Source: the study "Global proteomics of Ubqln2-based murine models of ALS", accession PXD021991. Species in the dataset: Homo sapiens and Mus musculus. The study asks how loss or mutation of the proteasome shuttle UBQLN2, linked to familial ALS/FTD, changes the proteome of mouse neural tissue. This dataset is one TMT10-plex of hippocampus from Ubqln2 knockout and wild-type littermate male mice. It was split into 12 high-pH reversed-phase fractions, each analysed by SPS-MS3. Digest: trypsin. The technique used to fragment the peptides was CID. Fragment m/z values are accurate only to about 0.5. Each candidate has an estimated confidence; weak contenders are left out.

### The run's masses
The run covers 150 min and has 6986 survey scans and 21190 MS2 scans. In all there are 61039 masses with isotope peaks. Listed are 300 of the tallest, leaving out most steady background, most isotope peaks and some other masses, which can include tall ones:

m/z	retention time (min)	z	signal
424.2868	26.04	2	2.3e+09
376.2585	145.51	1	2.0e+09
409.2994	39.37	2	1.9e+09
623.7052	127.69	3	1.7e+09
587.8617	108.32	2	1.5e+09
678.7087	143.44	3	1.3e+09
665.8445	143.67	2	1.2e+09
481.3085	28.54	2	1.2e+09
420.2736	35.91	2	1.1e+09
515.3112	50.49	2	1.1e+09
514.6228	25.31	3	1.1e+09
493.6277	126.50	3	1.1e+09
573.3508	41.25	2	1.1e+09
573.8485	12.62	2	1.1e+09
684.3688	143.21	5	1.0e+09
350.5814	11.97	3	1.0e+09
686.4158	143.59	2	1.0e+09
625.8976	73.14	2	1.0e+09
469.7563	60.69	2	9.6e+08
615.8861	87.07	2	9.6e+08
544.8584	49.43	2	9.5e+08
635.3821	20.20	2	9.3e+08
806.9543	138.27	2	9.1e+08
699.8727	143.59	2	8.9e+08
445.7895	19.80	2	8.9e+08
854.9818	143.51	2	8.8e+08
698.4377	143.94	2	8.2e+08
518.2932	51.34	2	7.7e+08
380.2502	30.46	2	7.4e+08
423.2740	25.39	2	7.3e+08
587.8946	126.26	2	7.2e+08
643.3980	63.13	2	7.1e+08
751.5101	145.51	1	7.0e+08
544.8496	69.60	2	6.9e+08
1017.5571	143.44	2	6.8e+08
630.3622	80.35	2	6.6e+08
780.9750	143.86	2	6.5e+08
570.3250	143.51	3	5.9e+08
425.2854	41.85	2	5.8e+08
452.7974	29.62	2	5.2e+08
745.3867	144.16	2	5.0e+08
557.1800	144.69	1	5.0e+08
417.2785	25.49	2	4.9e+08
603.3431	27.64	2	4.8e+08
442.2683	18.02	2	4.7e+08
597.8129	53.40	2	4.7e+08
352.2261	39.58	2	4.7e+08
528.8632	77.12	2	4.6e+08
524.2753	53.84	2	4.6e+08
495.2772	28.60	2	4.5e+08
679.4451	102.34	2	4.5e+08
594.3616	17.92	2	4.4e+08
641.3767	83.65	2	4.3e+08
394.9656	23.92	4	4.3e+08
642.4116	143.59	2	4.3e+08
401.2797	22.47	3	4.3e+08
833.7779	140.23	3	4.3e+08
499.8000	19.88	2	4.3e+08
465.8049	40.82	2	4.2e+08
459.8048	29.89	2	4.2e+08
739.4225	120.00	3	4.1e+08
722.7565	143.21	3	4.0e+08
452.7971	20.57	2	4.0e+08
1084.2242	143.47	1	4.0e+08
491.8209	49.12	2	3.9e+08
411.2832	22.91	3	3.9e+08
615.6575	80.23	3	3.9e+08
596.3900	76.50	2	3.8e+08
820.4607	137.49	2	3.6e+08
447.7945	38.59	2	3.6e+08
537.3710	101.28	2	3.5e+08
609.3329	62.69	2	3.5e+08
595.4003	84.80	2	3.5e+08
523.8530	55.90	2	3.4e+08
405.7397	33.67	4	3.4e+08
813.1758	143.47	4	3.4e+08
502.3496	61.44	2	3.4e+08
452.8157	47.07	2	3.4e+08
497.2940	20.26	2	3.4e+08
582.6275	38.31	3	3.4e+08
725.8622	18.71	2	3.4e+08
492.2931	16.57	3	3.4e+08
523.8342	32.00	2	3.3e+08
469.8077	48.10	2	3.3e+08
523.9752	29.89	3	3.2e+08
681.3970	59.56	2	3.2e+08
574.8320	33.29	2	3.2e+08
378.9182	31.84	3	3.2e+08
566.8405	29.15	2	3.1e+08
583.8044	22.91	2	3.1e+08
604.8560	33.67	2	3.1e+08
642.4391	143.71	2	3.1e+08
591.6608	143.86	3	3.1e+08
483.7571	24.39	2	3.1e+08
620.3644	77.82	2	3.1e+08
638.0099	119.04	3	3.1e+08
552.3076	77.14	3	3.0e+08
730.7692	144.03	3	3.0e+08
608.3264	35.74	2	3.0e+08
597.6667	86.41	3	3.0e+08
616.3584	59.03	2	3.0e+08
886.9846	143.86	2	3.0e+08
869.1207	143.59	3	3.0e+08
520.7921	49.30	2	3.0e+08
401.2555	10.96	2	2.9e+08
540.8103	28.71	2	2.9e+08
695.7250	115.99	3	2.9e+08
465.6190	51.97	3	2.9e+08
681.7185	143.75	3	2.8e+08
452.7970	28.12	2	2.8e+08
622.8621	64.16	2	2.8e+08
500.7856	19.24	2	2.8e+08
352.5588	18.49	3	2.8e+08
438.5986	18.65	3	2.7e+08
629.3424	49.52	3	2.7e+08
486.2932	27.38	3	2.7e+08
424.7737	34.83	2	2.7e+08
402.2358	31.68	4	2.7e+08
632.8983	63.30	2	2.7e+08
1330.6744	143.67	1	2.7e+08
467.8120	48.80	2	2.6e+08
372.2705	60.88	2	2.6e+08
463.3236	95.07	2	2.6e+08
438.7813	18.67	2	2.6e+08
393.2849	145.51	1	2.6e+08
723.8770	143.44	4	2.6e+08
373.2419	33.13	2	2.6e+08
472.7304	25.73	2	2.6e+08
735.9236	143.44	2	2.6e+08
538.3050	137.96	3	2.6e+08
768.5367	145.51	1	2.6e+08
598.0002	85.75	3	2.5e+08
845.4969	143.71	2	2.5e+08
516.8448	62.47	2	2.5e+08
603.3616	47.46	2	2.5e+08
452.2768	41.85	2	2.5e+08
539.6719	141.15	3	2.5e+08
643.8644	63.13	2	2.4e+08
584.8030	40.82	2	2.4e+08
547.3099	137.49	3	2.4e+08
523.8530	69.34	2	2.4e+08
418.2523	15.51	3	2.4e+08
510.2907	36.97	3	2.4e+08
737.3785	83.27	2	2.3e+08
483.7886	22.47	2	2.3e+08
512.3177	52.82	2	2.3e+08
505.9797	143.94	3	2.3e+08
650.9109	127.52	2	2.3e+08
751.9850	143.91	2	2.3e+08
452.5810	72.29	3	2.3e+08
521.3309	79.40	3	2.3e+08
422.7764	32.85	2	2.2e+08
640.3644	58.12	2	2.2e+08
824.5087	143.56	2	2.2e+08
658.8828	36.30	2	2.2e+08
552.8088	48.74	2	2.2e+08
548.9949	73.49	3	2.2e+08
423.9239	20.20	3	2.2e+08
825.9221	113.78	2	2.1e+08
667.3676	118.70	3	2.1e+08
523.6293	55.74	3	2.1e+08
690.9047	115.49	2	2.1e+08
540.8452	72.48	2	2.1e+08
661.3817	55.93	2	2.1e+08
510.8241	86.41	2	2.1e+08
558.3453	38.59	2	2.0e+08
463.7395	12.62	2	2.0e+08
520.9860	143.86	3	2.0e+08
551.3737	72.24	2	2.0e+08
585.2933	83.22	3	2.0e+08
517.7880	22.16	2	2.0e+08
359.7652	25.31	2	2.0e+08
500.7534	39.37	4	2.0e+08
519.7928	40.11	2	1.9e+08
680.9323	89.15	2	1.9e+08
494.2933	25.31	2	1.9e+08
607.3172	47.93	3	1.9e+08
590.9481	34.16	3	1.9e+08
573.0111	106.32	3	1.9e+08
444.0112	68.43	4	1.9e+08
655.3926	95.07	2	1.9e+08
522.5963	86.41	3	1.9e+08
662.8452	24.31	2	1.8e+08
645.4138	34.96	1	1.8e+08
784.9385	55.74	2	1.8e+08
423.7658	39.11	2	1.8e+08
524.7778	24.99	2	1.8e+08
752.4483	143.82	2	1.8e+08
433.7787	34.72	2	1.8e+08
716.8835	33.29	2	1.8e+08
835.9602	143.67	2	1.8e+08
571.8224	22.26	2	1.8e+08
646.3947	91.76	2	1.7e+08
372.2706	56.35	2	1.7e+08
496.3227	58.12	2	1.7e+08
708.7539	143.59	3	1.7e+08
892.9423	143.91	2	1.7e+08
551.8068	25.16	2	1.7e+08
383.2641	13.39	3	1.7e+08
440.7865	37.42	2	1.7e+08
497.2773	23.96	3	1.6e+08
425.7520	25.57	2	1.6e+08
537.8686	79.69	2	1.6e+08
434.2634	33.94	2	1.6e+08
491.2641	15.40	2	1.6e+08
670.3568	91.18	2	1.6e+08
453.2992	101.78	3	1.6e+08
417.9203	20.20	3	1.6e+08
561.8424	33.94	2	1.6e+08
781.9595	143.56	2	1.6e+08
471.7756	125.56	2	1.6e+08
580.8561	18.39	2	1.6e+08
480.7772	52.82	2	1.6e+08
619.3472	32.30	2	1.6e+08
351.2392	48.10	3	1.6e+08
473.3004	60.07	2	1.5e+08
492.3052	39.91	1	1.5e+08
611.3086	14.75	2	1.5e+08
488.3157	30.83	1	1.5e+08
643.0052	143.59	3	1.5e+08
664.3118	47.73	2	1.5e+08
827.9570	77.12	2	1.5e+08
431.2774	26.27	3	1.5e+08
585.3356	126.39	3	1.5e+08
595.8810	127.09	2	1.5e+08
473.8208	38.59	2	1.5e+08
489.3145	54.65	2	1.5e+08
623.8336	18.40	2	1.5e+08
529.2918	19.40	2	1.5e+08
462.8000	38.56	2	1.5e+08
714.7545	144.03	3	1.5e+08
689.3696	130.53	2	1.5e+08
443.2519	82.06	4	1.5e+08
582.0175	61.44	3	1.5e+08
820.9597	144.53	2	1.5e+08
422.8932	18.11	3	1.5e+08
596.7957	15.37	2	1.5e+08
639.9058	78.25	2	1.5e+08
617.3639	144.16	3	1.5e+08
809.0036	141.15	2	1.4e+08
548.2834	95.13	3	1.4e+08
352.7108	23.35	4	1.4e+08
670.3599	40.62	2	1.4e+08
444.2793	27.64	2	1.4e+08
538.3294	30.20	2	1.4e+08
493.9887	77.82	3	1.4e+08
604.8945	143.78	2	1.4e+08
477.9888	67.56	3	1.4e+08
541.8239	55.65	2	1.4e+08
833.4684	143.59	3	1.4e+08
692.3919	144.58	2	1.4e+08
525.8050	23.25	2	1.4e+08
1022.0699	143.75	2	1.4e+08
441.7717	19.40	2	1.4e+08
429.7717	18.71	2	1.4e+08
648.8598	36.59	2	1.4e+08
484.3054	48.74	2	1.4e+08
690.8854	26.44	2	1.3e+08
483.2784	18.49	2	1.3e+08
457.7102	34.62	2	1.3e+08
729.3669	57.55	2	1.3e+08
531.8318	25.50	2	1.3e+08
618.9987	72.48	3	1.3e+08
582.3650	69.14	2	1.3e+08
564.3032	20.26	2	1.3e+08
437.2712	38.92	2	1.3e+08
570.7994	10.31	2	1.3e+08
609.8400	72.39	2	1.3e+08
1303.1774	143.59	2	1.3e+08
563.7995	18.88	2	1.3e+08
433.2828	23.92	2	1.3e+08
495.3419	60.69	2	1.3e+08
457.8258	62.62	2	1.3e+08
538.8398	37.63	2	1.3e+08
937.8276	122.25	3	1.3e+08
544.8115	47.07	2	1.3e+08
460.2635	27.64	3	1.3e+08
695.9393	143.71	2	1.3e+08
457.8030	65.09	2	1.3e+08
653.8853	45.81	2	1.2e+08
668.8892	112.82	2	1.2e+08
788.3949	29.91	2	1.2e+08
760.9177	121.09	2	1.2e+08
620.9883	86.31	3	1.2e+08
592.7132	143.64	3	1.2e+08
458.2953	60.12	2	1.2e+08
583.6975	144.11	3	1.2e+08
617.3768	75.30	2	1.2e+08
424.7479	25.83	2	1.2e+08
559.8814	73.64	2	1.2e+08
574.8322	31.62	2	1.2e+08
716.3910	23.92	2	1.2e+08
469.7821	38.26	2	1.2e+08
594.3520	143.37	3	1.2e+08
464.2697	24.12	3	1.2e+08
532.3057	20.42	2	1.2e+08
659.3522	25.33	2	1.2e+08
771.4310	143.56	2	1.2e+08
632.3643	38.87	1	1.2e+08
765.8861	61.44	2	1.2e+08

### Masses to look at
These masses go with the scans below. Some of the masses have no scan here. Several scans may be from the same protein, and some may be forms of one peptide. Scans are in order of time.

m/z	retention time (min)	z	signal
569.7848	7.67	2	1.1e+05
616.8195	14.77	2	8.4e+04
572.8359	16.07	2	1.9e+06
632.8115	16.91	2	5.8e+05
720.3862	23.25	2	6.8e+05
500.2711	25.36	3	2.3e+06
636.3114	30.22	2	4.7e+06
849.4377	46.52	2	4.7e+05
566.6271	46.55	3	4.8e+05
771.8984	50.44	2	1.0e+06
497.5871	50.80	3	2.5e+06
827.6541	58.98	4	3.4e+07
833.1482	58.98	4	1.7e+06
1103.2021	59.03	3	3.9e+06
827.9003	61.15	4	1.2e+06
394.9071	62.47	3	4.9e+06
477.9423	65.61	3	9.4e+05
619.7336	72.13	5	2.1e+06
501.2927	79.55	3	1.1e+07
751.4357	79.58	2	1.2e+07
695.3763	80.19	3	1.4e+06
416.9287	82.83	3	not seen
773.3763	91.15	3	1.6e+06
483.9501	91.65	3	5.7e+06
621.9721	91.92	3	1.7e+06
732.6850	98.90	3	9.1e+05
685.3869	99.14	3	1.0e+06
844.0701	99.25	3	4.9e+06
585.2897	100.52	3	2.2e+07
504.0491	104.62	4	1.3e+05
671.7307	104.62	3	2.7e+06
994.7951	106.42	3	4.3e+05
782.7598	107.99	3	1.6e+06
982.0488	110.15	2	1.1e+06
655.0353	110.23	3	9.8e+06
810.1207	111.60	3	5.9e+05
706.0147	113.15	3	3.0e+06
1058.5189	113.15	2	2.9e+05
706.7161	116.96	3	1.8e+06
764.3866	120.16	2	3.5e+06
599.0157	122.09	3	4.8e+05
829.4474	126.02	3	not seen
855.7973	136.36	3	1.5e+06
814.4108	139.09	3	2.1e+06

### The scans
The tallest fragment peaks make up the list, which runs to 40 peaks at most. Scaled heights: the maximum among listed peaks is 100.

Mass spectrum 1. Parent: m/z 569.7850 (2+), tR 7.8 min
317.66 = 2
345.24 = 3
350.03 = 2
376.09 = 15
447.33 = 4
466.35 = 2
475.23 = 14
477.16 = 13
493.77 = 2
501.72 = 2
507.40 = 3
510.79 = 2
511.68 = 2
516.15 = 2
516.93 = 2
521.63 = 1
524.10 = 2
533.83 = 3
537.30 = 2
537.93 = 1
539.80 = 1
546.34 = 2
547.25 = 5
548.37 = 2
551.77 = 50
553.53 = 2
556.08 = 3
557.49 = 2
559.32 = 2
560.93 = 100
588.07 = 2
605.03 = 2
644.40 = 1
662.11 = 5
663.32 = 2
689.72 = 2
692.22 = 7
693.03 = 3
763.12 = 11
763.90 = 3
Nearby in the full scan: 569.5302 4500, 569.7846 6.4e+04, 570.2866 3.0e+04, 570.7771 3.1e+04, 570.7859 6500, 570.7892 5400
Fragment ions: y1 376.09 | y2 477.16 | y4 692.22 | y6^2 475.23 | b5 662.11 | b6 763.12 | parent-18^2 560.93 | y4+i 693.03
Assignment: [Acetyl]-M[Oxidation]QESQTK[TMT6plex] (confidence 0.99)

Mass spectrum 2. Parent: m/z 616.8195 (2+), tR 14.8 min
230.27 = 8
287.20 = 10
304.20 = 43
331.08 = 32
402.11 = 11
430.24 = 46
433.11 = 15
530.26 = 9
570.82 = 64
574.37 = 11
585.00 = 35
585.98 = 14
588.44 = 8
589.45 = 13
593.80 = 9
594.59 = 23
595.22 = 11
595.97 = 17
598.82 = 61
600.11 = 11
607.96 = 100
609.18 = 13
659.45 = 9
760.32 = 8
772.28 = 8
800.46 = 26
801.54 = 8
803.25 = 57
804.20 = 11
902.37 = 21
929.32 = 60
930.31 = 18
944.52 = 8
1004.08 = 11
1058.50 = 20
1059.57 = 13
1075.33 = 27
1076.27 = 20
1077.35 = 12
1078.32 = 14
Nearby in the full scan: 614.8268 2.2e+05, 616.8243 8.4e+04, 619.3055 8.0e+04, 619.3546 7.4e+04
Fragment ions: y2 304.20 | y3 433.11 | y7 803.25 | y8 902.37 | b1 331.08 | b2 430.24 | b6 800.46 | b7 929.32 | b8 1058.50 | a2 or y7^2 402.11 | parent-18^2 607.96 | b6+i 801.54 | y7+i 804.20 | b7+i 930.31 | b8+i 1059.57
Assignment: [TMT6plex]-TVPSGEEER (confidence 0.95)

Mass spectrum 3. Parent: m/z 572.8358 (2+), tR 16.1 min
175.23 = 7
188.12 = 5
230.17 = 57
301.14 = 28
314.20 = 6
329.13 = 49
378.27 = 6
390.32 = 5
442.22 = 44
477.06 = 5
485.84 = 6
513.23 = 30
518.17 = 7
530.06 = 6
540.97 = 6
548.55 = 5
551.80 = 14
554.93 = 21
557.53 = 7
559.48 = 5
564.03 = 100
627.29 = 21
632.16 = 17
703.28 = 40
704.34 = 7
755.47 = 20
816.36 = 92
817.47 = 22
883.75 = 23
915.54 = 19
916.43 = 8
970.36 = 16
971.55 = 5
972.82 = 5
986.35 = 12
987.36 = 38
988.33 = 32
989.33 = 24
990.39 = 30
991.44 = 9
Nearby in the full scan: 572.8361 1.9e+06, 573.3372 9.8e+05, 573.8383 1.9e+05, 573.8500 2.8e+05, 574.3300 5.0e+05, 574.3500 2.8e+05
Fragment ions: y4 518.17 | y5 632.16 | y6 703.28 | y7 816.36 | b1 329.13 | b2 442.22 | b3 513.23 | b4 627.29 | b5 755.47 | b7 970.36 | a1 301.14 | parent-18^2 564.03 | y6+i 704.34 | y7+i 817.47 | b7+i 971.55
Assignment: [TMT6plex]-VIANQQSR (confidence 0.99)

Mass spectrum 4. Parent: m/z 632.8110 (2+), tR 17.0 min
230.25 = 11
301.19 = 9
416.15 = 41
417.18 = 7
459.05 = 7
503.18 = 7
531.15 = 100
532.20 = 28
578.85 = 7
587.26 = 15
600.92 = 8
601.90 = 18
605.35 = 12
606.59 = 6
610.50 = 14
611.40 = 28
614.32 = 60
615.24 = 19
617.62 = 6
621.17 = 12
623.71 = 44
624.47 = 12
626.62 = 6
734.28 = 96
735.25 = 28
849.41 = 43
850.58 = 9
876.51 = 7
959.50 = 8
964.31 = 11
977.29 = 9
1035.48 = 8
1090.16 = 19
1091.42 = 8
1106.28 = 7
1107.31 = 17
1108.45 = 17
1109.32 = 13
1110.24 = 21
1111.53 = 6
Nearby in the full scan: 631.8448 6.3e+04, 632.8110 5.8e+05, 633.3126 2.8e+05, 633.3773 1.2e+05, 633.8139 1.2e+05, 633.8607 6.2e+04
Fragment ions: y7 734.28 | y8 849.41 | y9 964.31 | b1 301.19 | b2 416.15 | b3 531.15 | b8 977.29 | parent-18^2 623.71 | b2+i 417.18 | b3+i 532.20 | y7+i 735.25 | y8+i 850.58
Assignment: [TMT6plex]-ADDAC[Carbamidomethyl]GGTLR (confidence 0.99)

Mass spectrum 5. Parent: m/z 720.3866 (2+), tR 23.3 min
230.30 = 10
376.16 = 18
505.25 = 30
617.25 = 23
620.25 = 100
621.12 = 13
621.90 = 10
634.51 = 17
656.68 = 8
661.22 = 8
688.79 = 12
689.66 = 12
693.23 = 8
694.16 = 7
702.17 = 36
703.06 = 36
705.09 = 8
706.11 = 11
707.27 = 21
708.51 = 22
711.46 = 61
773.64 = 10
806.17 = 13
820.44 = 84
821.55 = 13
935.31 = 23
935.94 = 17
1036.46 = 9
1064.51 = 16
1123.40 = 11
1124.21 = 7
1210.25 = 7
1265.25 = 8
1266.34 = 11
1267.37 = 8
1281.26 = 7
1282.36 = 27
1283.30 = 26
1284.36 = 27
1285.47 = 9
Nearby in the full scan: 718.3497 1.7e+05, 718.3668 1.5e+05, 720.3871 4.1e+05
Fragment ions: y3 634.51 | y5 820.44 | y7 1036.46 | y8 1123.40 | b4 620.25 | b5 707.27 | b6 806.17 | b8 1064.51 | y3-17 617.25 | y1 or a2 376.16 | y2 or b3 505.25 | b7 or y6 935.31 | parent-18^2 711.46 | b4+i 621.12 | y5+i 821.55 | y8+i 1124.21
Assignment: [TMT6plex]-SSTDSVEEK[TMT6plex] (confidence 0.99)

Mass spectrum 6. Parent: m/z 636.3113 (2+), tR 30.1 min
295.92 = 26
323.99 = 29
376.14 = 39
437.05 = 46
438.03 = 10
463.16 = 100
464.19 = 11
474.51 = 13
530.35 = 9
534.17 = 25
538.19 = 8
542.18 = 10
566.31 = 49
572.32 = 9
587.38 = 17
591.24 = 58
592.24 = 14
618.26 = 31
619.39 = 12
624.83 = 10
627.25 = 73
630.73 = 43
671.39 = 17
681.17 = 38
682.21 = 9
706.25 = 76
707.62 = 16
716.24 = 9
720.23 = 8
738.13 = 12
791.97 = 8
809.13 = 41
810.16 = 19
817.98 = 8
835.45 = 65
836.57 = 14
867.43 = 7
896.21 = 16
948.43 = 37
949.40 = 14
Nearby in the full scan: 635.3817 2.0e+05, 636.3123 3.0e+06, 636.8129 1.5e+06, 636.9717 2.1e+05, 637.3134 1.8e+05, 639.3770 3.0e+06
Fragment ions: y1 376.14 | y2 463.16 | y3 534.17 | y4 591.24 | y5 706.25 | y6 835.45 | y7 948.43 | b2 323.99 | b3 437.05 | b5 681.17 | b6 738.13 | b7 809.13 | b8 896.21 | b6-18 720.23 | a2 295.92 | parent-18^2 627.25 | b3+i 438.03 | y2+i 464.19 | y4+i 592.24 | b5+i 682.21 | b7+i 810.16 | y6+i 836.57 | y7+i 949.40
Assignment: C[Carbamidomethyl]YLEDGASK[TMT6plex] (confidence 0.99)

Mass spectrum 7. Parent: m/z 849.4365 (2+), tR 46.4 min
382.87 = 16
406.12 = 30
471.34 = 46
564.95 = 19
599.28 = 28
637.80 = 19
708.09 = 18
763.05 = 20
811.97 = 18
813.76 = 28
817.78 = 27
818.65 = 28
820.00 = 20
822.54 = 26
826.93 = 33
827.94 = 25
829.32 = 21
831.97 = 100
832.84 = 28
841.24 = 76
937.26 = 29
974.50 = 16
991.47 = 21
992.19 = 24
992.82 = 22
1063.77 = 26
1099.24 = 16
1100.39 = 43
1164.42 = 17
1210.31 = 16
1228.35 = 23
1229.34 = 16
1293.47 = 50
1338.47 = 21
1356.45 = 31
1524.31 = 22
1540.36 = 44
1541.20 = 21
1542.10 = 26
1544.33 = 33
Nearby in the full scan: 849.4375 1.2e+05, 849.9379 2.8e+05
Fragment ions: y4 406.12 | y10 1099.24 | b2 471.34 | b3 599.28 | b6 991.47 | y12-17 1338.47 | b6-17 974.50 | parent-17^2 841.24
Assignment: [TMT6plex]-LQQYTQATESSGR (confidence 0.90)

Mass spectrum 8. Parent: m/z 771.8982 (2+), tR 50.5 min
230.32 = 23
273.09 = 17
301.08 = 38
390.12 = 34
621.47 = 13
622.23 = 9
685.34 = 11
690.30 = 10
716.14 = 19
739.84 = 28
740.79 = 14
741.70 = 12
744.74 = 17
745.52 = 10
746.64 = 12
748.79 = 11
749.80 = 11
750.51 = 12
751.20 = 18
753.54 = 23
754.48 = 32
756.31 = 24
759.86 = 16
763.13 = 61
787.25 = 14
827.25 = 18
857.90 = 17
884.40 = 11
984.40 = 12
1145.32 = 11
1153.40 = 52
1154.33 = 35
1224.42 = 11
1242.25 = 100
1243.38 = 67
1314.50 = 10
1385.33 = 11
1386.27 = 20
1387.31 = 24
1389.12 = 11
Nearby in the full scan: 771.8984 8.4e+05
Fragment ions: y3 390.12 | y7 716.14 | y8 787.25 | y11 1145.32 | y12 1242.25 | b1 301.08 | b4 685.34 | b5 756.31 | b6 827.25 | b7 884.40 | b10 1153.40 | y12-18 1224.42 | a1 273.09 | parent-18^2 763.13 | b10+i 1154.33 | y12+i 1243.38
Assignment: [TMT6plex]-APTWAAGGPDQSR (confidence 0.99)

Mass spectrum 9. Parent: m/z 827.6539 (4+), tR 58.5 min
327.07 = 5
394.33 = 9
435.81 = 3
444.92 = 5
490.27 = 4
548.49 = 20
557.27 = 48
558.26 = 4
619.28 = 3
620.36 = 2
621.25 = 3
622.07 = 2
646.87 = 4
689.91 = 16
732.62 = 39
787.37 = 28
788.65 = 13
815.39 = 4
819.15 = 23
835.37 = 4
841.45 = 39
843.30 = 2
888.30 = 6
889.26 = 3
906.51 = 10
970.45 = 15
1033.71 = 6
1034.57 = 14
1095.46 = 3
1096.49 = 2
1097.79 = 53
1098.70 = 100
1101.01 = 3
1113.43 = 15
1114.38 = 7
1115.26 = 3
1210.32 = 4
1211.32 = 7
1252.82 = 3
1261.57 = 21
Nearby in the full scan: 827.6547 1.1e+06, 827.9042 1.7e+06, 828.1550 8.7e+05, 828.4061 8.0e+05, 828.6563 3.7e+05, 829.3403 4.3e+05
Fragment ions: y2 490.27 | y3 619.28 | y5 787.37 | y5^2 394.33 | y6 888.30 | y8 1113.43 | y8^2 557.27 | y9^2 621.25 | b12^2 841.45 | b15^2 1033.71 | b16^2 1097.79 | b18^2 1210.32 | b19^2 1261.57 | y8-18 1095.46 | y17-18^2 1101.01 | y6+i 889.26 | y8+i 1114.38
Assignment: [TMT6plex]-MQVDQEEPHTEEQQQQPQTPAENK[TMT6plex] (confidence 0.90)

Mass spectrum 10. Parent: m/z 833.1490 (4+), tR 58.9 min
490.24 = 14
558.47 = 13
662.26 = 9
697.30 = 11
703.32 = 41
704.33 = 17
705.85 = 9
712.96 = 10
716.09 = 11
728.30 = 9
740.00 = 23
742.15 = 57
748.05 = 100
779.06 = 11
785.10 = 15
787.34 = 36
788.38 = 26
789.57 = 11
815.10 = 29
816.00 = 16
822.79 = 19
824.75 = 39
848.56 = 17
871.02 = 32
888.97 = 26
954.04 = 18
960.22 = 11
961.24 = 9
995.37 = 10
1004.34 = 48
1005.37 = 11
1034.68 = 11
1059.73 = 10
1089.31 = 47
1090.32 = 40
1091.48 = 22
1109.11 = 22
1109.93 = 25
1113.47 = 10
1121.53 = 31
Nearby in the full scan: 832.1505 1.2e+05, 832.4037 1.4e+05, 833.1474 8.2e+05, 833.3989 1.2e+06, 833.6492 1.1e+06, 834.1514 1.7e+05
Fragment ions: y2 490.24 | y5 787.34 | y8 1113.47 | y13^2 888.97 | y15^2 1004.34 | y17^2 1121.53 | y17^3 748.05 | b4 703.32 | b6 960.22 | b7 1089.31 | b9^2 662.26 | b10^2 712.96 | b16^2 1109.11 | b4+i 704.33 | b7+i 1090.32
Assignment: [TMT6plex]-MQVDQEEPHTEEQQQQPQTPAENK[TMT6plex] + a sodium ion in place of a proton (+21.982 Da) (site open) (confidence 0.40)

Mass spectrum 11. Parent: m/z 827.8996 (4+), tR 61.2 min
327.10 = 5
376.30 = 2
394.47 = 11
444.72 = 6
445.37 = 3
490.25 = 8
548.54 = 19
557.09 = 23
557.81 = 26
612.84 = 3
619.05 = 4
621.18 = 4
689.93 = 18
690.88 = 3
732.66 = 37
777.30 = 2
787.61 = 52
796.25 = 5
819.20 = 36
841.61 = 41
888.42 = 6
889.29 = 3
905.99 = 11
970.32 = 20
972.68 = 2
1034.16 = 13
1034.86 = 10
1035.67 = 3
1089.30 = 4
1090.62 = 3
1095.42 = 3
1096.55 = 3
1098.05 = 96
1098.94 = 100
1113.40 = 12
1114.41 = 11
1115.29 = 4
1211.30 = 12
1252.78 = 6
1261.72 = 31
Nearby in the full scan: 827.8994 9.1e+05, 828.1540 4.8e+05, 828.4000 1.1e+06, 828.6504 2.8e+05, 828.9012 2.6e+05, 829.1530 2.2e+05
Relative to scan 9, the neutral mass is about 0.98 Da heavier. The peaks in common include that scan's b12^2, b15^2, b16^2, b19^2, y2, y5, y5^2 and y6.
Fragment ions: y1 376.30 | y2 490.25 | y5 787.61 | y5^2 394.47 | y6 888.42 | y6^2 444.72 | y8^2 557.81 | b11^2 777.30 | b12^2 841.61 | b13^2 905.99 | b14^2 970.32 | b15^2 1034.16 | b16^2 1098.05 | b18^2 1211.30 | b19^2 1261.72 | y6+i 889.29
Assignment: [TMT6plex]-MQVDQEEPHTEEQQQQPQ[Deamidated]TPAENK[TMT6plex] (confidence 0.50) / [TMT6plex]-MQVDQEEPHTEEQQ[Deamidated]QQPQTPAENK[TMT6plex] (confidence 0.20) / [TMT6plex]-MQVDQEEPHTEEQQQ[Deamidated]QPQTPAENK[TMT6plex] (confidence 0.10) / [TMT6plex]-MQVDQEEPHTEEQ[Deamidated]QQQPQTPAENK[TMT6plex] (confidence 0.05)
Positional isomers that this scan does not fully resolve.

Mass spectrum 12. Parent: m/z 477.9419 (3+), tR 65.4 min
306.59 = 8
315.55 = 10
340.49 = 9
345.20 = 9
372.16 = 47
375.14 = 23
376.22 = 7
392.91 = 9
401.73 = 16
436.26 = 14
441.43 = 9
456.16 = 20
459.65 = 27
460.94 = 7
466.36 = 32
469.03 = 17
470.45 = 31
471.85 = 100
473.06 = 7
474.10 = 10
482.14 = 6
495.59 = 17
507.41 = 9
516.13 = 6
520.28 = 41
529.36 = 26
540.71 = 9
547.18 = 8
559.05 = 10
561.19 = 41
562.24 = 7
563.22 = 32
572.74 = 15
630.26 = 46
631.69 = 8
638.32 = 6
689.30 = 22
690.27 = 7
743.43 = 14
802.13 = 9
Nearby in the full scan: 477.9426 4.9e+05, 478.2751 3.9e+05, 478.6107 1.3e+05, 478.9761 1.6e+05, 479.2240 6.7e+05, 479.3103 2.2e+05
Fragment ions: y3 375.14 | y4 474.10 | y5 561.19 | y6 689.30 | y6^2 345.20 | y7^2 401.73 | b3 559.05 | b4 630.26 | b5 743.43 | b5^2 372.16 | b6^2 436.26 | b8^2 529.36 | b9^2 572.74 | y4-18 456.16 | b8-18^2 520.28 | parent-18^3 471.85 | y3+i 376.22 | y5+i 562.24 | y6+i 690.27
Assignment: [TMT6plex]-NNTALQSVSLR (confidence 0.99)

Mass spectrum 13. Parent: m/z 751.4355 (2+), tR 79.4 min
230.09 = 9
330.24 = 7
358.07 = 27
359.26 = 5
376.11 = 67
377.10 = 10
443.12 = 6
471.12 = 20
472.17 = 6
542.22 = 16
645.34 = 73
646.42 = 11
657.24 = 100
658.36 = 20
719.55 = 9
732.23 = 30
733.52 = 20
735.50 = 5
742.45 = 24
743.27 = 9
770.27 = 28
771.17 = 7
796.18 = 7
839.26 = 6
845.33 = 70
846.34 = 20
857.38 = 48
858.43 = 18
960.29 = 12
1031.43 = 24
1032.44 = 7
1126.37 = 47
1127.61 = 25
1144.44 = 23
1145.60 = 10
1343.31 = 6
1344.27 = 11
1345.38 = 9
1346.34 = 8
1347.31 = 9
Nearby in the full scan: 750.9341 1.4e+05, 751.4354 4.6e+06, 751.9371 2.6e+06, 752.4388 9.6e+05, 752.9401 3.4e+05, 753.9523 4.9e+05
Fragment ions: y1 376.11 | y4 645.34 | y5 732.23 | y6 845.33 | y7 960.29 | y8 1031.43 | y9 1144.44 | b1 358.07 | b2 471.12 | b3 542.22 | b4 657.24 | b5 770.27 | b6 857.38 | b9 1126.37 | b6-18 839.26 | a1 330.24 | a2 443.12 | parent-18^2 742.45 | b1+i 359.26 | y1+i 377.10 | b2+i 472.17 | y4+i 646.42 | b4+i 658.36 | b5+i 771.17 | y6+i 846.34 | b6+i 858.43 | y8+i 1032.44 | y9+i 1145.60
Assignment: [TMT6plex]-QIADLSPGDK[TMT6plex] (confidence 0.99)

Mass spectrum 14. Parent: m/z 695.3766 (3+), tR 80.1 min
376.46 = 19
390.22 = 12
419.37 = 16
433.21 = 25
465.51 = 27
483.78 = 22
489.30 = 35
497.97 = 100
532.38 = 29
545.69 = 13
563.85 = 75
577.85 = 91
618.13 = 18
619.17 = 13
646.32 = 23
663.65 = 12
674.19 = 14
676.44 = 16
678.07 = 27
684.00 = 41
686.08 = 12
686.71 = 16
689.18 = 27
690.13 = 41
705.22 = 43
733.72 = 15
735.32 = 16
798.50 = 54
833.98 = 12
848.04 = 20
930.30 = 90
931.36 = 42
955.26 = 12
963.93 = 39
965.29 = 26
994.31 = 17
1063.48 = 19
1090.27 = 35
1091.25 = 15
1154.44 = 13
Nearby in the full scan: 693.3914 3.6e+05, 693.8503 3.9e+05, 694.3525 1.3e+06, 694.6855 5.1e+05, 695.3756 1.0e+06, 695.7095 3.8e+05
Fragment ions: y4 390.22 | y5 489.30 | y6 618.13 | y7 705.22 | y9 930.30 | y9^2 465.51 | y10 1090.27 | y10^2 545.69 | b6^2 433.21 | b7 994.31 | b7^2 497.97 | b8 1154.44 | b8^2 577.85 | b10^2 690.13 | b11^2 733.72 | b12^2 798.50 | b13^2 848.04 | b16^2 955.26 | b5-17 735.32 | y9+i 931.36 | y10+i 1091.25
Assignment: [TMT6plex]-RPVLGLEC[Carbamidomethyl]PQSEVSGAR (confidence 0.99)

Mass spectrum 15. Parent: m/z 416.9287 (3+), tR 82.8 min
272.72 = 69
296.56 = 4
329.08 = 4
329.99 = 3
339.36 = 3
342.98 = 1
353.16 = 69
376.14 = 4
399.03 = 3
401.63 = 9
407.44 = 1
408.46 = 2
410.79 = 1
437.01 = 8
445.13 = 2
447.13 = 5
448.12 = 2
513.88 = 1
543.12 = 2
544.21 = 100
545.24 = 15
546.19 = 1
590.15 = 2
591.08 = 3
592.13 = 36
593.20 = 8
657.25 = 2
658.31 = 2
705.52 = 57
Fragment ions: y1 376.14 | y2 447.13 | y3 544.21 | y3^2 272.72 | y4^2 329.08 | b2 445.13 | b3 592.13 | b3^2 296.56 | b4^2 353.16 | b5^2 401.63 | b6^2 437.01 | y2+i 448.12 | y3+i 545.24 | b3+i 593.20
Assignment: [TMT6plex]-SQFLPAK[TMT6plex] (confidence 0.99)

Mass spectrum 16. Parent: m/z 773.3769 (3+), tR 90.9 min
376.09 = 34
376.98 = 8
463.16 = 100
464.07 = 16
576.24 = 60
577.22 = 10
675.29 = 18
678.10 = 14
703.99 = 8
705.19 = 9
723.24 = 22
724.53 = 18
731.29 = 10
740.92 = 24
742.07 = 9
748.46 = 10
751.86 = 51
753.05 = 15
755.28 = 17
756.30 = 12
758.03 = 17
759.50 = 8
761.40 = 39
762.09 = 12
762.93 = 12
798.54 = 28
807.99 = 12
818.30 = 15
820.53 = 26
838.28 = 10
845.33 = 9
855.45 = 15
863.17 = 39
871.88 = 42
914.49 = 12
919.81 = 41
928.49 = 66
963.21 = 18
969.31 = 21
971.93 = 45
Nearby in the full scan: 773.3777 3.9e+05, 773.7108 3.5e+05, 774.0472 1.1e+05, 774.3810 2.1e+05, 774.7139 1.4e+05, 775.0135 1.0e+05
Fragment ions: y1 376.09 | y2 463.16 | y3 576.24 | y5 818.30 | y10^2 675.29 | y11^2 740.92 | y12^2 798.54 | b7 723.24 | b8 838.28 | b9 969.31 | b15^2 807.99 | b16^2 871.88 | b17^2 928.49 | b18^2 971.93 | b7-18 705.19 | y1+i 376.98 | y2+i 464.07 | y3+i 577.22
Assignment: SHNASIIDMGEESENQLSK[TMT6plex] (confidence 0.90)

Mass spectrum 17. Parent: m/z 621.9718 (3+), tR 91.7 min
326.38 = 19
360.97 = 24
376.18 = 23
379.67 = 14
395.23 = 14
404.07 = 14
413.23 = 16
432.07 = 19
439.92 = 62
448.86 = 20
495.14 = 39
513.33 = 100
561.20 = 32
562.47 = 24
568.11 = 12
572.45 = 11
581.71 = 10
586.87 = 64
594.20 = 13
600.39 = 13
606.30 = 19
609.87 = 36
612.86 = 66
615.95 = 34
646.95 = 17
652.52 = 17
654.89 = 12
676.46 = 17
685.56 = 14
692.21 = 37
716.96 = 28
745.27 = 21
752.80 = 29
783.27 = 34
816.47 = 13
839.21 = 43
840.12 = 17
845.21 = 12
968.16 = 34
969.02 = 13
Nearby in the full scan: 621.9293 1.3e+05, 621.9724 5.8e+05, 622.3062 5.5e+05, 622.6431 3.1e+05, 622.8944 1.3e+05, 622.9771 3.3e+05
Fragment ions: y2 360.97 | y3 432.07 | y4 561.20 | y5 692.21 | y6 839.21 | y7 968.16 | y12^2 685.56 | b2 495.14 | b3 594.20 | b6^2 413.23 | b7^2 448.86 | b8^2 513.33 | b9^2 586.87 | b10^2 652.52 | b11^2 716.96 | b12^2 752.80 | b13^2 845.21 | parent-18^3 615.95 | y6+i 840.12 | y7+i 969.02
Assignment: [TMT6plex]-QHVGSSAEFMEAWR (confidence 0.99)

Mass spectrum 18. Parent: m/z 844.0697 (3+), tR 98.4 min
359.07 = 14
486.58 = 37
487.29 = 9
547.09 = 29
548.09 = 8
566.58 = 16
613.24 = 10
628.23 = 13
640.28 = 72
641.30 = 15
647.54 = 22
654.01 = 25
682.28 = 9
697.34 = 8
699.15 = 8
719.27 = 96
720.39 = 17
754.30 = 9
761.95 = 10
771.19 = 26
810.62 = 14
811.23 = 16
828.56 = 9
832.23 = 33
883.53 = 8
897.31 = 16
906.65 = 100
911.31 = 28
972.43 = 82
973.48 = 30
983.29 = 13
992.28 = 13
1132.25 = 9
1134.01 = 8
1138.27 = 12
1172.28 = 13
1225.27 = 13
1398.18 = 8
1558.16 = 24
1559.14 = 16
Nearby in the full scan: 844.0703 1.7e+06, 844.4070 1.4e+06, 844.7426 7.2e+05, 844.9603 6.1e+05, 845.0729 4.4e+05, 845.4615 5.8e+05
Fragment ions: y5 547.09 | y7 719.27 | y10 972.43 | y10^2 486.58 | y11 1132.25 | y11^2 566.58 | y14^2 682.28 | b1 359.07 | b4 640.28 | b14^2 828.56 | b16^2 906.65 | b18^2 992.28 | b11-18^2 647.54 | b21-18^2 1134.01 | y18^2 or b16-18^2 897.31 | y5+i 548.09 | b4+i 641.30 | y7+i 720.39 | y10+i 973.48
Assignment: [TMT6plex]-EPALPLDSDSGSC[Carbamidomethyl]PGVTAN[Deamidated]GEAR (confidence 0.80)

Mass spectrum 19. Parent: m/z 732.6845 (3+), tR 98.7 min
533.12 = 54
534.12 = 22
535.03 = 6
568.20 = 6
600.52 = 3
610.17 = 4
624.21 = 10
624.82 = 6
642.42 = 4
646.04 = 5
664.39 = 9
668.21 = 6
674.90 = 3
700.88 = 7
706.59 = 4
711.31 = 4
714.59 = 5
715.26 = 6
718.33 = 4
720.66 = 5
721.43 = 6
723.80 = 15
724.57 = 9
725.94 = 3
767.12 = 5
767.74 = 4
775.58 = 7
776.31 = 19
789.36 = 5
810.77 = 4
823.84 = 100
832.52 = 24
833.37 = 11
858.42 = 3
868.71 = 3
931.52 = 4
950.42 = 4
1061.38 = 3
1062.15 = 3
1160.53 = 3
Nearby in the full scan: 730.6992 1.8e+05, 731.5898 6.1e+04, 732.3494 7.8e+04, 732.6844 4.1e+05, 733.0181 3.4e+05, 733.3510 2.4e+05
Fragment ions: y4 533.12 | y9^2 568.20 | b4 718.33 | b5 789.36 | b8 1061.38 | b9^2 624.21 | b12^2 776.31 | b13^2 832.52 | b6-18 858.42 | b13-18^2 823.84 | y4+i 534.12
Assignment: [TMT6plex]-SQC[Carbamidomethyl]LASGQWSDTLPTC[Carbamidomethyl]R (confidence 0.90)

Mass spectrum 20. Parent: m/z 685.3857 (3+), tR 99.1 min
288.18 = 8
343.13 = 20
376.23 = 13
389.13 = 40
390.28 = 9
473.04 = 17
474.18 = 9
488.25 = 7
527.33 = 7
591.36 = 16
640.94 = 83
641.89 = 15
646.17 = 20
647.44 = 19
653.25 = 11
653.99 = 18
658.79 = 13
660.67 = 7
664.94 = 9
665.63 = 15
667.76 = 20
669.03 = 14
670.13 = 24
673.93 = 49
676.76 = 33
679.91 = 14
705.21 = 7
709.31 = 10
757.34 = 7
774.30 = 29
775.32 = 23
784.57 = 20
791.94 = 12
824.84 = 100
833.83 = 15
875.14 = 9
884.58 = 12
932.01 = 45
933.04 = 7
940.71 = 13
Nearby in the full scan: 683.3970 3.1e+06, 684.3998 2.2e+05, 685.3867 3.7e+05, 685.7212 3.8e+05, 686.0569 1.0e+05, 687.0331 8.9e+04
Fragment ions: y2 288.18 | y3 389.13 | y4 488.25 | y6 646.17 | y7 774.30 | b1 343.13 | b5 709.31 | b8^2 527.33 | b9^2 591.36 | b10^2 640.94 | b11^2 705.21 | b14^2 833.83 | b16^2 940.71 | y7-17 757.34 | b15-18^2 875.14 | y3+i 390.28
Assignment: [TMT6plex]-LPPTATQDQVQGTVTIR (confidence 0.90)

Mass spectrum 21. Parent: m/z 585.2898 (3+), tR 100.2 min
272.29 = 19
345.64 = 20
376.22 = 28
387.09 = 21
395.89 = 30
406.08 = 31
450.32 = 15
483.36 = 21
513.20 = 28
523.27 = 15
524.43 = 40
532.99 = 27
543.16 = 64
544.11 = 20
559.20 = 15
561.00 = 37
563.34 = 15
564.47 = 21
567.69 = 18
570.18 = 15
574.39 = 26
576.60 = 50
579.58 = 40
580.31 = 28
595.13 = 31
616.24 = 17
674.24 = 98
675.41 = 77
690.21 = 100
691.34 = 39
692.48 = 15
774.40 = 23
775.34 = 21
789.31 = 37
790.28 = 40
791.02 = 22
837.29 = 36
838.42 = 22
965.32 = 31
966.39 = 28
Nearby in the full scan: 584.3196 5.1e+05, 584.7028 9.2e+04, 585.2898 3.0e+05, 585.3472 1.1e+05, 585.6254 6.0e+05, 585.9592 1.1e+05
Fragment ions: y3 406.08 | y4 543.16 | y5 690.21 | y5^2 345.64 | y6 789.31 | b4 674.24 | b5 837.29 | b6 965.32 | b6^2 483.36 | b7^2 532.99 | b11^2 790.28 | parent-18^3 579.58 | y4+i 544.11 | y5+i 691.34 | b5+i 838.42
Assignment: [TMT6plex]-DSELYQVFHAC[Carbamidomethyl]R (confidence 0.99)

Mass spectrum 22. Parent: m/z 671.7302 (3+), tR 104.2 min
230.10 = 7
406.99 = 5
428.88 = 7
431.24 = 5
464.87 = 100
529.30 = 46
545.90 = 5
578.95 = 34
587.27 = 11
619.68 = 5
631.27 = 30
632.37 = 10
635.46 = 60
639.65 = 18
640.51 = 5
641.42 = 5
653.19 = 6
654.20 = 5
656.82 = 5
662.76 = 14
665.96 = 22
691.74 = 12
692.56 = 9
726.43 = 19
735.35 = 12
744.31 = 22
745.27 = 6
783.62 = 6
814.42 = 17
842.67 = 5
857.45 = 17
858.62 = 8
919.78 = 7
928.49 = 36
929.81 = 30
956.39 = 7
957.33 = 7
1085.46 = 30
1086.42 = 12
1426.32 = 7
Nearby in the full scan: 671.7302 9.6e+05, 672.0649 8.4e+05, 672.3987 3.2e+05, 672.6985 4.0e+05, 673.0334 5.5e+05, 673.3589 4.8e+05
Fragment ions: y3 431.24 | y5 631.27 | y6 744.31 | y7 857.45 | y8 956.39 | y9 1085.46 | b1 587.27 | b4 928.49 | b4^2 464.87 | b5^2 529.30 | b6^2 578.95 | b7^2 635.46 | b8^2 691.74 | b9^2 735.35 | b12^2 919.78 | b9-18^2 726.43 | parent-18^3 665.96 | y5+i 632.37 | y6+i 745.27 | y7+i 858.62 | y9+i 1086.42
Assignment: [TMT6plex]-K[TMT6plex]PEDEVLISIQQR (confidence 0.99)

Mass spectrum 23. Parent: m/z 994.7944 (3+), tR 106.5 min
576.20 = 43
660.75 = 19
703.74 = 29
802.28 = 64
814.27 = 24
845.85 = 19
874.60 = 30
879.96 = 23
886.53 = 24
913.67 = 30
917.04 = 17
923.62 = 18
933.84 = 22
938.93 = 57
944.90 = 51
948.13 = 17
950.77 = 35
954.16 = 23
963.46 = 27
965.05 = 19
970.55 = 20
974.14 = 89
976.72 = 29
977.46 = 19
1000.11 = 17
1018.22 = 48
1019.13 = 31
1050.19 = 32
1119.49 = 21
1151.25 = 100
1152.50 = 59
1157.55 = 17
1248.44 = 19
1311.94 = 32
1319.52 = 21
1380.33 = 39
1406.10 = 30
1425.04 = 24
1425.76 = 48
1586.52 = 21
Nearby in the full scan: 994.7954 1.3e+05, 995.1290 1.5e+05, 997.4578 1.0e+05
Fragment ions: y9 1018.22 | y10 1119.49 | y13 1380.33 | b8 1050.19 | b9 1151.25 | b9^2 576.20 | b10 1248.44 | b11 1319.52 | b12^2 703.74 | b14^2 802.28 | b15^2 845.85 | b24^2 1311.94 | b26^2 1425.76 | y9-18 1000.11 | b16-18^2 879.96 | y9+i 1019.13
Assignment: [TMT6plex]-QSQTSSSDTPASPVSSSTPNSDIMDIN (confidence 0.90)

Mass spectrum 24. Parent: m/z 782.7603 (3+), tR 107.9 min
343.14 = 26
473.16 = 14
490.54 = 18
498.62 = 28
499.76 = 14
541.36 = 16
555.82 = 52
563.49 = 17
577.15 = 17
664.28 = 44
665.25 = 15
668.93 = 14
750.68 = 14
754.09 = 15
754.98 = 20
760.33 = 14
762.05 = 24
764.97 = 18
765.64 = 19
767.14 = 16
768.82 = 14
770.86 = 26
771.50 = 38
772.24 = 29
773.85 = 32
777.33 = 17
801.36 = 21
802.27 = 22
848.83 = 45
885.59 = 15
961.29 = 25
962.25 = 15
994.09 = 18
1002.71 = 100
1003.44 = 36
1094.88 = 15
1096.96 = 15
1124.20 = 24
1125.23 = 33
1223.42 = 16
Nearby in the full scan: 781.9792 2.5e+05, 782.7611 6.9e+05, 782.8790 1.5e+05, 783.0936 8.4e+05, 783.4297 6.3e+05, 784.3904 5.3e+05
Fragment ions: y3 577.15 | y4 664.28 | y5 801.36 | y6 961.29 | y7 1124.20 | y15^2 1002.71 | y15^3 668.93 | b1 343.14 | b3 541.36 | b8^2 555.82 | b11^2 773.85 | b13^2 885.59 | y4+i 665.25 | y6+i 962.25
Assignment: [TMT6plex]-LPTVNNQLIYC[Carbamidomethyl]HSNSK[TMT6plex] (confidence 0.99)

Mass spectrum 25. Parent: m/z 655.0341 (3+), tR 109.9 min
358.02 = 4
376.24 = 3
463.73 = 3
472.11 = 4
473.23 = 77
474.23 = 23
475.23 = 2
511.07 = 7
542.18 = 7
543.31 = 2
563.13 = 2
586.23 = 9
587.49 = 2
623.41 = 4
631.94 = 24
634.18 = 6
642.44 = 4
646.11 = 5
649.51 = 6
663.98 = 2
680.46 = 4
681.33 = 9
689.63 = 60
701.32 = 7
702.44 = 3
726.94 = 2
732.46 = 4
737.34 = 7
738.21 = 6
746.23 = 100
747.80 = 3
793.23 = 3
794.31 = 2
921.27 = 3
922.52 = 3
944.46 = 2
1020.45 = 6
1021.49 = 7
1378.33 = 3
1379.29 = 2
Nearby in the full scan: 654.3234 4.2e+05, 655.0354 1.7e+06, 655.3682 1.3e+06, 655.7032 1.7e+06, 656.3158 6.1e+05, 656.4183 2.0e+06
Fragment ions: y1 376.24 | y2 473.23 | y3 586.23 | y4 701.32 | y6^2 472.11 | b3 563.13 | b5 793.23 | b6 921.27 | b7 1020.45 | b9^2 631.94 | b10^2 689.63 | b11^2 746.23 | b10-18^2 680.46 | y2+i 474.23 | y4+i 702.44
Assignment: [TMT6plex]-GYLTEQVNQDLPK[TMT6plex] (confidence 0.99)

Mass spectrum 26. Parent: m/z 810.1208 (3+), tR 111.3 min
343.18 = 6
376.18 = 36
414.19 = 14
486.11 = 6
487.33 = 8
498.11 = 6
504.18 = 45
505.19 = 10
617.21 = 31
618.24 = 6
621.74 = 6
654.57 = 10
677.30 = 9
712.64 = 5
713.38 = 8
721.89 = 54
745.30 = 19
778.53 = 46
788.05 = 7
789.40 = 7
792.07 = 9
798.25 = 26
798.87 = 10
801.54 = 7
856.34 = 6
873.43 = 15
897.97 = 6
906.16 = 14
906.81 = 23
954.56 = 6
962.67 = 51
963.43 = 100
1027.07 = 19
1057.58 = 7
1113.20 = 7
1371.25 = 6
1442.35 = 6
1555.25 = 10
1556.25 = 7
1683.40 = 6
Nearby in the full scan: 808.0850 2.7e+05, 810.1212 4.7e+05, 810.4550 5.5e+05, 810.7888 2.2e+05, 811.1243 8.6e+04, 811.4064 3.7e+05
Fragment ions: y1 376.18 | y2 504.18 | y3 617.21 | y4 745.30 | y5 873.43 | y7 1057.58 | b1 343.18 | b2 414.19 | b10^2 621.74 | b12^2 721.89 | b13^2 778.53 | b15^2 906.81 | b16^2 963.43 | b17^2 1027.07 | y2-17 487.33 | y5-17 856.34 | b11-18^2 677.30 | b12-18^2 712.64 | y2+i 505.19 | y3+i 618.24
Assignment: [TMT6plex]-IAPTDQGTQTEALQQLQK[TMT6plex] (confidence 0.99)

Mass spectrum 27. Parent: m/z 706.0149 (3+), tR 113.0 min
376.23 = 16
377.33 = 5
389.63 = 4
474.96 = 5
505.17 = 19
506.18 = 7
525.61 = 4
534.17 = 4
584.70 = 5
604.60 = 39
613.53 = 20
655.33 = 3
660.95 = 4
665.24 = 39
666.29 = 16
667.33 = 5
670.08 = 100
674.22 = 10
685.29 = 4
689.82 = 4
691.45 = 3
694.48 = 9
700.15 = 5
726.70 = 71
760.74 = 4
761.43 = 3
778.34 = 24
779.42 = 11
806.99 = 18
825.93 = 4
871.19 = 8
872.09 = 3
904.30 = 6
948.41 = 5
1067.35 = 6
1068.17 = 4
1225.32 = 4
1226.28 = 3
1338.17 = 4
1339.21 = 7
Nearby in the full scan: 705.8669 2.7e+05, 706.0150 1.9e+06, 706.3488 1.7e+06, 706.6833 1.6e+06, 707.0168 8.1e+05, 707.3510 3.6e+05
Fragment ions: y1 376.23 | y2 505.17 | y3 665.24 | y4 778.34 | y4^2 389.63 | y6 948.41 | b6 904.30 | b7 1067.35 | b7^2 534.17 | b8^2 584.70 | b9 1225.32 | b9^2 613.53 | b10^2 670.08 | b11^2 726.70 | b9-18^2 604.60 | y1+i 377.33 | y2+i 506.18 | y3+i 666.29 | y4+i 779.42 | b7+i 1068.17 | b9+i 1226.28
Assignment: [TMT6plex]-C[Carbamidomethyl]AC[Carbamidomethyl]PDAYTGILC[Carbamidomethyl]EK[TMT6plex] (confidence 0.99)

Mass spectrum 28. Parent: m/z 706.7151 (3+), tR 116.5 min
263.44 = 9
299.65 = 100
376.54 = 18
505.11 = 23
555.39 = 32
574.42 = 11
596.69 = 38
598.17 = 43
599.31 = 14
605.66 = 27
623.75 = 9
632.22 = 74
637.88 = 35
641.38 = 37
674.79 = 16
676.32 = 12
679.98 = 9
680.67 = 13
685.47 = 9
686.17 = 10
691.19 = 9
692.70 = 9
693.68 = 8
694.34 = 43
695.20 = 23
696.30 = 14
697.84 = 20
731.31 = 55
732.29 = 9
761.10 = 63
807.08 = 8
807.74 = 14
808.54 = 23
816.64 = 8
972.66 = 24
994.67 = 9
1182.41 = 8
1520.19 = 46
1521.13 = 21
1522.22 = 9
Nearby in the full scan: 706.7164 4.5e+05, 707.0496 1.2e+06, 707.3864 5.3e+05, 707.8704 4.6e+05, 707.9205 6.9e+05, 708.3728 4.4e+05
Fragment ions: y4 505.11 | y6 731.31 | y11 1182.41 | y15^2 761.10 | b3 598.17 | b3^2 299.65 | b5^2 376.54 | b11^2 637.88 | b12^2 694.34 | b14^2 807.74 | b17^2 972.66 | y13-18^2 674.79 | b12-18^2 685.47 | b3+i 599.31 | y6+i 732.29
Assignment: [TMT6plex]-RPDPGPSPLGAIPELGC[Carbamidomethyl]R (confidence 0.90)

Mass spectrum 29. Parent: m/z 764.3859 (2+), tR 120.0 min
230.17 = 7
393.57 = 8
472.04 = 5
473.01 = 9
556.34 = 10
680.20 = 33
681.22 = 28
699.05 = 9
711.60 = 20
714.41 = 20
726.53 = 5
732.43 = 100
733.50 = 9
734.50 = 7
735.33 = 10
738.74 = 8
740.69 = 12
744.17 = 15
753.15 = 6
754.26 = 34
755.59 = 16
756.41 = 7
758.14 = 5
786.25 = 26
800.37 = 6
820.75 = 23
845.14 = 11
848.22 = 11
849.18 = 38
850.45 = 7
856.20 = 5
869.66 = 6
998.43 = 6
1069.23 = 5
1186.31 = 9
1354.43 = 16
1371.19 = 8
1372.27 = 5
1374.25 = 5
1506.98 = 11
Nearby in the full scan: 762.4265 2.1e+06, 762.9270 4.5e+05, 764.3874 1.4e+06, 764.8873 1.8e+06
Fragment ions: y6 680.20 | b2 472.04 | b5 848.22 | parent-18^2 755.59
Assignment: [TMT6plex]-IENFDVSFGDR (confidence 0.30)

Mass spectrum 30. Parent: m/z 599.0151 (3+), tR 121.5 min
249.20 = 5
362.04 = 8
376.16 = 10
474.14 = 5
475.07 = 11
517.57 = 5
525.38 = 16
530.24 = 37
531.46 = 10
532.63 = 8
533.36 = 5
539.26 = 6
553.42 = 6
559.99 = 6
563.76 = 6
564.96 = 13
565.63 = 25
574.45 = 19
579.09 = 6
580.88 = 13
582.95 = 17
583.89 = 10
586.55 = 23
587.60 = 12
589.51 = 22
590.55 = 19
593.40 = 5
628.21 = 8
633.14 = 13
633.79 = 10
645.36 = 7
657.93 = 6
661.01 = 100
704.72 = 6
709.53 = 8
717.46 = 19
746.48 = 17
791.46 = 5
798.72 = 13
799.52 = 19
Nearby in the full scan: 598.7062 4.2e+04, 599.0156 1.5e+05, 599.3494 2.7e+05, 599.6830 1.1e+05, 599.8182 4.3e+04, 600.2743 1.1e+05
Fragment ions: y1 376.16 | y3 530.24 | y8^2 525.38 | y11^2 661.01 | y12^2 717.46 | y13^2 798.72 | b3 362.04 | b4 475.07 | b11^2 564.96 | b12^2 633.14
Assignment: TPYLGDVAIVVHPGK[TMT6plex] (confidence 0.99)

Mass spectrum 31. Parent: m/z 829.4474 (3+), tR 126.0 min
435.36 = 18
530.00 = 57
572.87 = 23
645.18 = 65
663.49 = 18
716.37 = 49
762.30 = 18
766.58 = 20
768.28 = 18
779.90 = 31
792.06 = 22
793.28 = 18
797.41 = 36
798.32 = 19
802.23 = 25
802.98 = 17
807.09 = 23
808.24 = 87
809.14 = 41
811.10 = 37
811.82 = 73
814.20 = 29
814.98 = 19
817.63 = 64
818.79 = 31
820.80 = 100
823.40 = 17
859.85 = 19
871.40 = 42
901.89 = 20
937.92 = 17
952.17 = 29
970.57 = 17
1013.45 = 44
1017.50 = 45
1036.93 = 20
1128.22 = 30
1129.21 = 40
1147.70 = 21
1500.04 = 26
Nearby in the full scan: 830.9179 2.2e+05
Fragment ions: none
Assignment: none found

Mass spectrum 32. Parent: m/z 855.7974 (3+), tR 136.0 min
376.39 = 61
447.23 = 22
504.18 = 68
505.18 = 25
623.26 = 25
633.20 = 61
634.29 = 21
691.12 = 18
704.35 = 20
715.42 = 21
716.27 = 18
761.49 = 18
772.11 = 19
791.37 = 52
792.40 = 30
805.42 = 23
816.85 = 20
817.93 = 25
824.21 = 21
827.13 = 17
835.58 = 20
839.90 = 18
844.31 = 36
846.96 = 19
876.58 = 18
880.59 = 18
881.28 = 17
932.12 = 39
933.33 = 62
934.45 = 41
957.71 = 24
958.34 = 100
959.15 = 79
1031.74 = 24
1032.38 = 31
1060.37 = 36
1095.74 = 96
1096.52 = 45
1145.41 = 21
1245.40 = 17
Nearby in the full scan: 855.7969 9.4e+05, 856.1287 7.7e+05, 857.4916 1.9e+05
Fragment ions: y1 376.39 | y2 447.23 | y3 504.18 | y4 633.20 | y5 704.35 | y6 805.42 | y7 876.58 | y8 933.33 | y16^2 839.90 | b5 791.37 | b14^2 816.85 | b16^2 881.28 | b19^2 1031.74 | b20^2 1060.37 | b21^2 1095.74 | y11-18^2 or b10^2 623.26 | y3+i 505.18 | y4+i 634.29 | b5+i 792.40 | y8+i 934.45
Assignment: [TMT6plex]-VTLFTPQGATGGC[Carbamidomethyl]IGATAEGAK[TMT6plex] (confidence 0.99)

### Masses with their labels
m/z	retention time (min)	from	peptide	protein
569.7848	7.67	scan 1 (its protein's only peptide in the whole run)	[Acetyl]-M[Oxidation]QESQTK[TMT6plex]	Arfgef2 (rests on one peptide)
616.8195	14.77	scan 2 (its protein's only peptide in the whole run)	[TMT6plex]-TVPSGEEER	Zfp185 (rests on one peptide)
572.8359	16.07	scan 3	[TMT6plex]-VIANQQSR	Mpp1
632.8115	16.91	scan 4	[TMT6plex]-ADDAC[Carbamidomethyl]GGTLR	Csmd2
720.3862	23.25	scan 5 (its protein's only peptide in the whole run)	[TMT6plex]-SSTDSVEEK[TMT6plex]	Myrip (rests on one peptide)
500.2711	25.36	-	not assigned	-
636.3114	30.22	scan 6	C[Carbamidomethyl]YLEDGASK[TMT6plex]	Negr1
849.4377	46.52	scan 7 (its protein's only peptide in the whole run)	[TMT6plex]-LQQYTQATESSGR	Lsp1 (rests on one peptide)
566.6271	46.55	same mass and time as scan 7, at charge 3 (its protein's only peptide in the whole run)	[TMT6plex]-LQQYTQATESSGR	Lsp1 (rests on one peptide)
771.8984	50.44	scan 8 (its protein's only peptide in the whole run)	[TMT6plex]-APTWAAGGPDQSR	Grip2 (rests on one peptide)
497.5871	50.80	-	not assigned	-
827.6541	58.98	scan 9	[TMT6plex]-MQVDQEEPHTEEQQQQPQTPAENK[TMT6plex]	Hspa4
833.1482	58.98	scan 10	[TMT6plex]-MQVDQEEPHTEEQQQQPQTPAENK[TMT6plex] with a sodium ion in place of a proton (+21.982 Da); the site is not settled (only a guess)	Hspa4, if the peptide is right
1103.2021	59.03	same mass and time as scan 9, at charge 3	[TMT6plex]-MQVDQEEPHTEEQQQQPQTPAENK[TMT6plex]	Hspa4
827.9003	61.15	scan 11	[TMT6plex]-MQVDQEEPHTEEQQQQPQ[Deamidated]TPAENK[TMT6plex] (site uncertain)	Hspa4
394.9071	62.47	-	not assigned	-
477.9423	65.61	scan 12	[TMT6plex]-NNTALQSVSLR	Arhgef2
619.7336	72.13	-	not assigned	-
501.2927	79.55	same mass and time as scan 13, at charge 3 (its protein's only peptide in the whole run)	[TMT6plex]-QIADLSPGDK[TMT6plex]	Nckipsd (rests on one peptide)
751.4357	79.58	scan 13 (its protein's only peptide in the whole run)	[TMT6plex]-QIADLSPGDK[TMT6plex]	Nckipsd (rests on one peptide)
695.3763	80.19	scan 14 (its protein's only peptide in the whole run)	[TMT6plex]-RPVLGLEC[Carbamidomethyl]PQSEVSGAR	Smug1 (rests on one peptide)
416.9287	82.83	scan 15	[TMT6plex]-SQFLPAK[TMT6plex]	Thumpd1
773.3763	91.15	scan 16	SHNASIIDMGEESENQLSK[TMT6plex]	Cadps
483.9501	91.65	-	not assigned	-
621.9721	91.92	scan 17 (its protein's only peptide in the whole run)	[TMT6plex]-QHVGSSAEFMEAWR	Calb2 (rests on one peptide)
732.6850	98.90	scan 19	[TMT6plex]-SQC[Carbamidomethyl]LASGQWSDTLPTC[Carbamidomethyl]R	Csmd2
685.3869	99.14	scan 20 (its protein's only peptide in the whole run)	[TMT6plex]-LPPTATQDQVQGTVTIR	Igsf11 (rests on one peptide)
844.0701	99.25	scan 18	[TMT6plex]-EPALPLDSDSGSC[Carbamidomethyl]PGVTAN[Deamidated]GEAR (uncertain)	Arhgef2, if the peptide is right
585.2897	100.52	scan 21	[TMT6plex]-DSELYQVFHAC[Carbamidomethyl]R	Dpysl5
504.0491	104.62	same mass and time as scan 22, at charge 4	[TMT6plex]-K[TMT6plex]PEDEVLISIQQR	Capn5
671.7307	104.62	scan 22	[TMT6plex]-K[TMT6plex]PEDEVLISIQQR	Capn5
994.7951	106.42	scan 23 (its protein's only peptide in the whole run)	[TMT6plex]-QSQTSSSDTPASPVSSSTPNSDIMDIN	Usp11 (rests on one peptide)
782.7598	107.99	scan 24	[TMT6plex]-LPTVNNQLIYC[Carbamidomethyl]HSNSK[TMT6plex]	Capn5
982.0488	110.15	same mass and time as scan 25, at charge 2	[TMT6plex]-GYLTEQVNQDLPK[TMT6plex]	Pck2
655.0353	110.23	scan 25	[TMT6plex]-GYLTEQVNQDLPK[TMT6plex]	Pck2
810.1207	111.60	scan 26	[TMT6plex]-IAPTDQGTQTEALQQLQK[TMT6plex]	Mpp1
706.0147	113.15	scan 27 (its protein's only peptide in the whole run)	[TMT6plex]-C[Carbamidomethyl]AC[Carbamidomethyl]PDAYTGILC[Carbamidomethyl]EK[TMT6plex]	Ntng1 (rests on one peptide)
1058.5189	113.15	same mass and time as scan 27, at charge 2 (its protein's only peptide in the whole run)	[TMT6plex]-C[Carbamidomethyl]AC[Carbamidomethyl]PDAYTGILC[Carbamidomethyl]EK[TMT6plex]	Ntng1 (rests on one peptide)
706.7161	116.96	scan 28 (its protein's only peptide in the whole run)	[TMT6plex]-RPDPGPSPLGAIPELGC[Carbamidomethyl]R	Iqsec1 (rests on one peptide)
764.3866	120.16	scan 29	[TMT6plex]-IENFDVSFGDR (only a guess)	Abcf3, if the peptide is right
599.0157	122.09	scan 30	TPYLGDVAIVVHPGK[TMT6plex]	Dpysl5
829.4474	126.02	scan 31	not assigned	-
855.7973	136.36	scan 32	[TMT6plex]-VTLFTPQGATGGC[Carbamidomethyl]IGATAEGAK[TMT6plex]	Upf3b
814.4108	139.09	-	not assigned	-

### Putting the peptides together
- Scans 3 and 26: 2 peptides of 55 kDa erythrocyte membrane protein (Mpp1, P70290). These scans cover residues 148-155 and 400-417 of its 466 residues.
- Scans 4 and 19: 2 peptides of CUB and Sushi multiple domains 2 (Csmd2, V9GX34). These scans cover residues 243-252 and 2815-2831 of its 3611 residues.
- Scans 21 and 30: 2 peptides of Dihydropyrimidinase-related protein 5 (Dpysl5, Q9EQF6). These scans cover residues 171-182 and 490-504 of its 564 residues.
- Scans 22 and 24: 2 peptides of Calpain-5 (Capn5, O08688). These scans cover residues 140-155 and 396-408 of its 640 residues.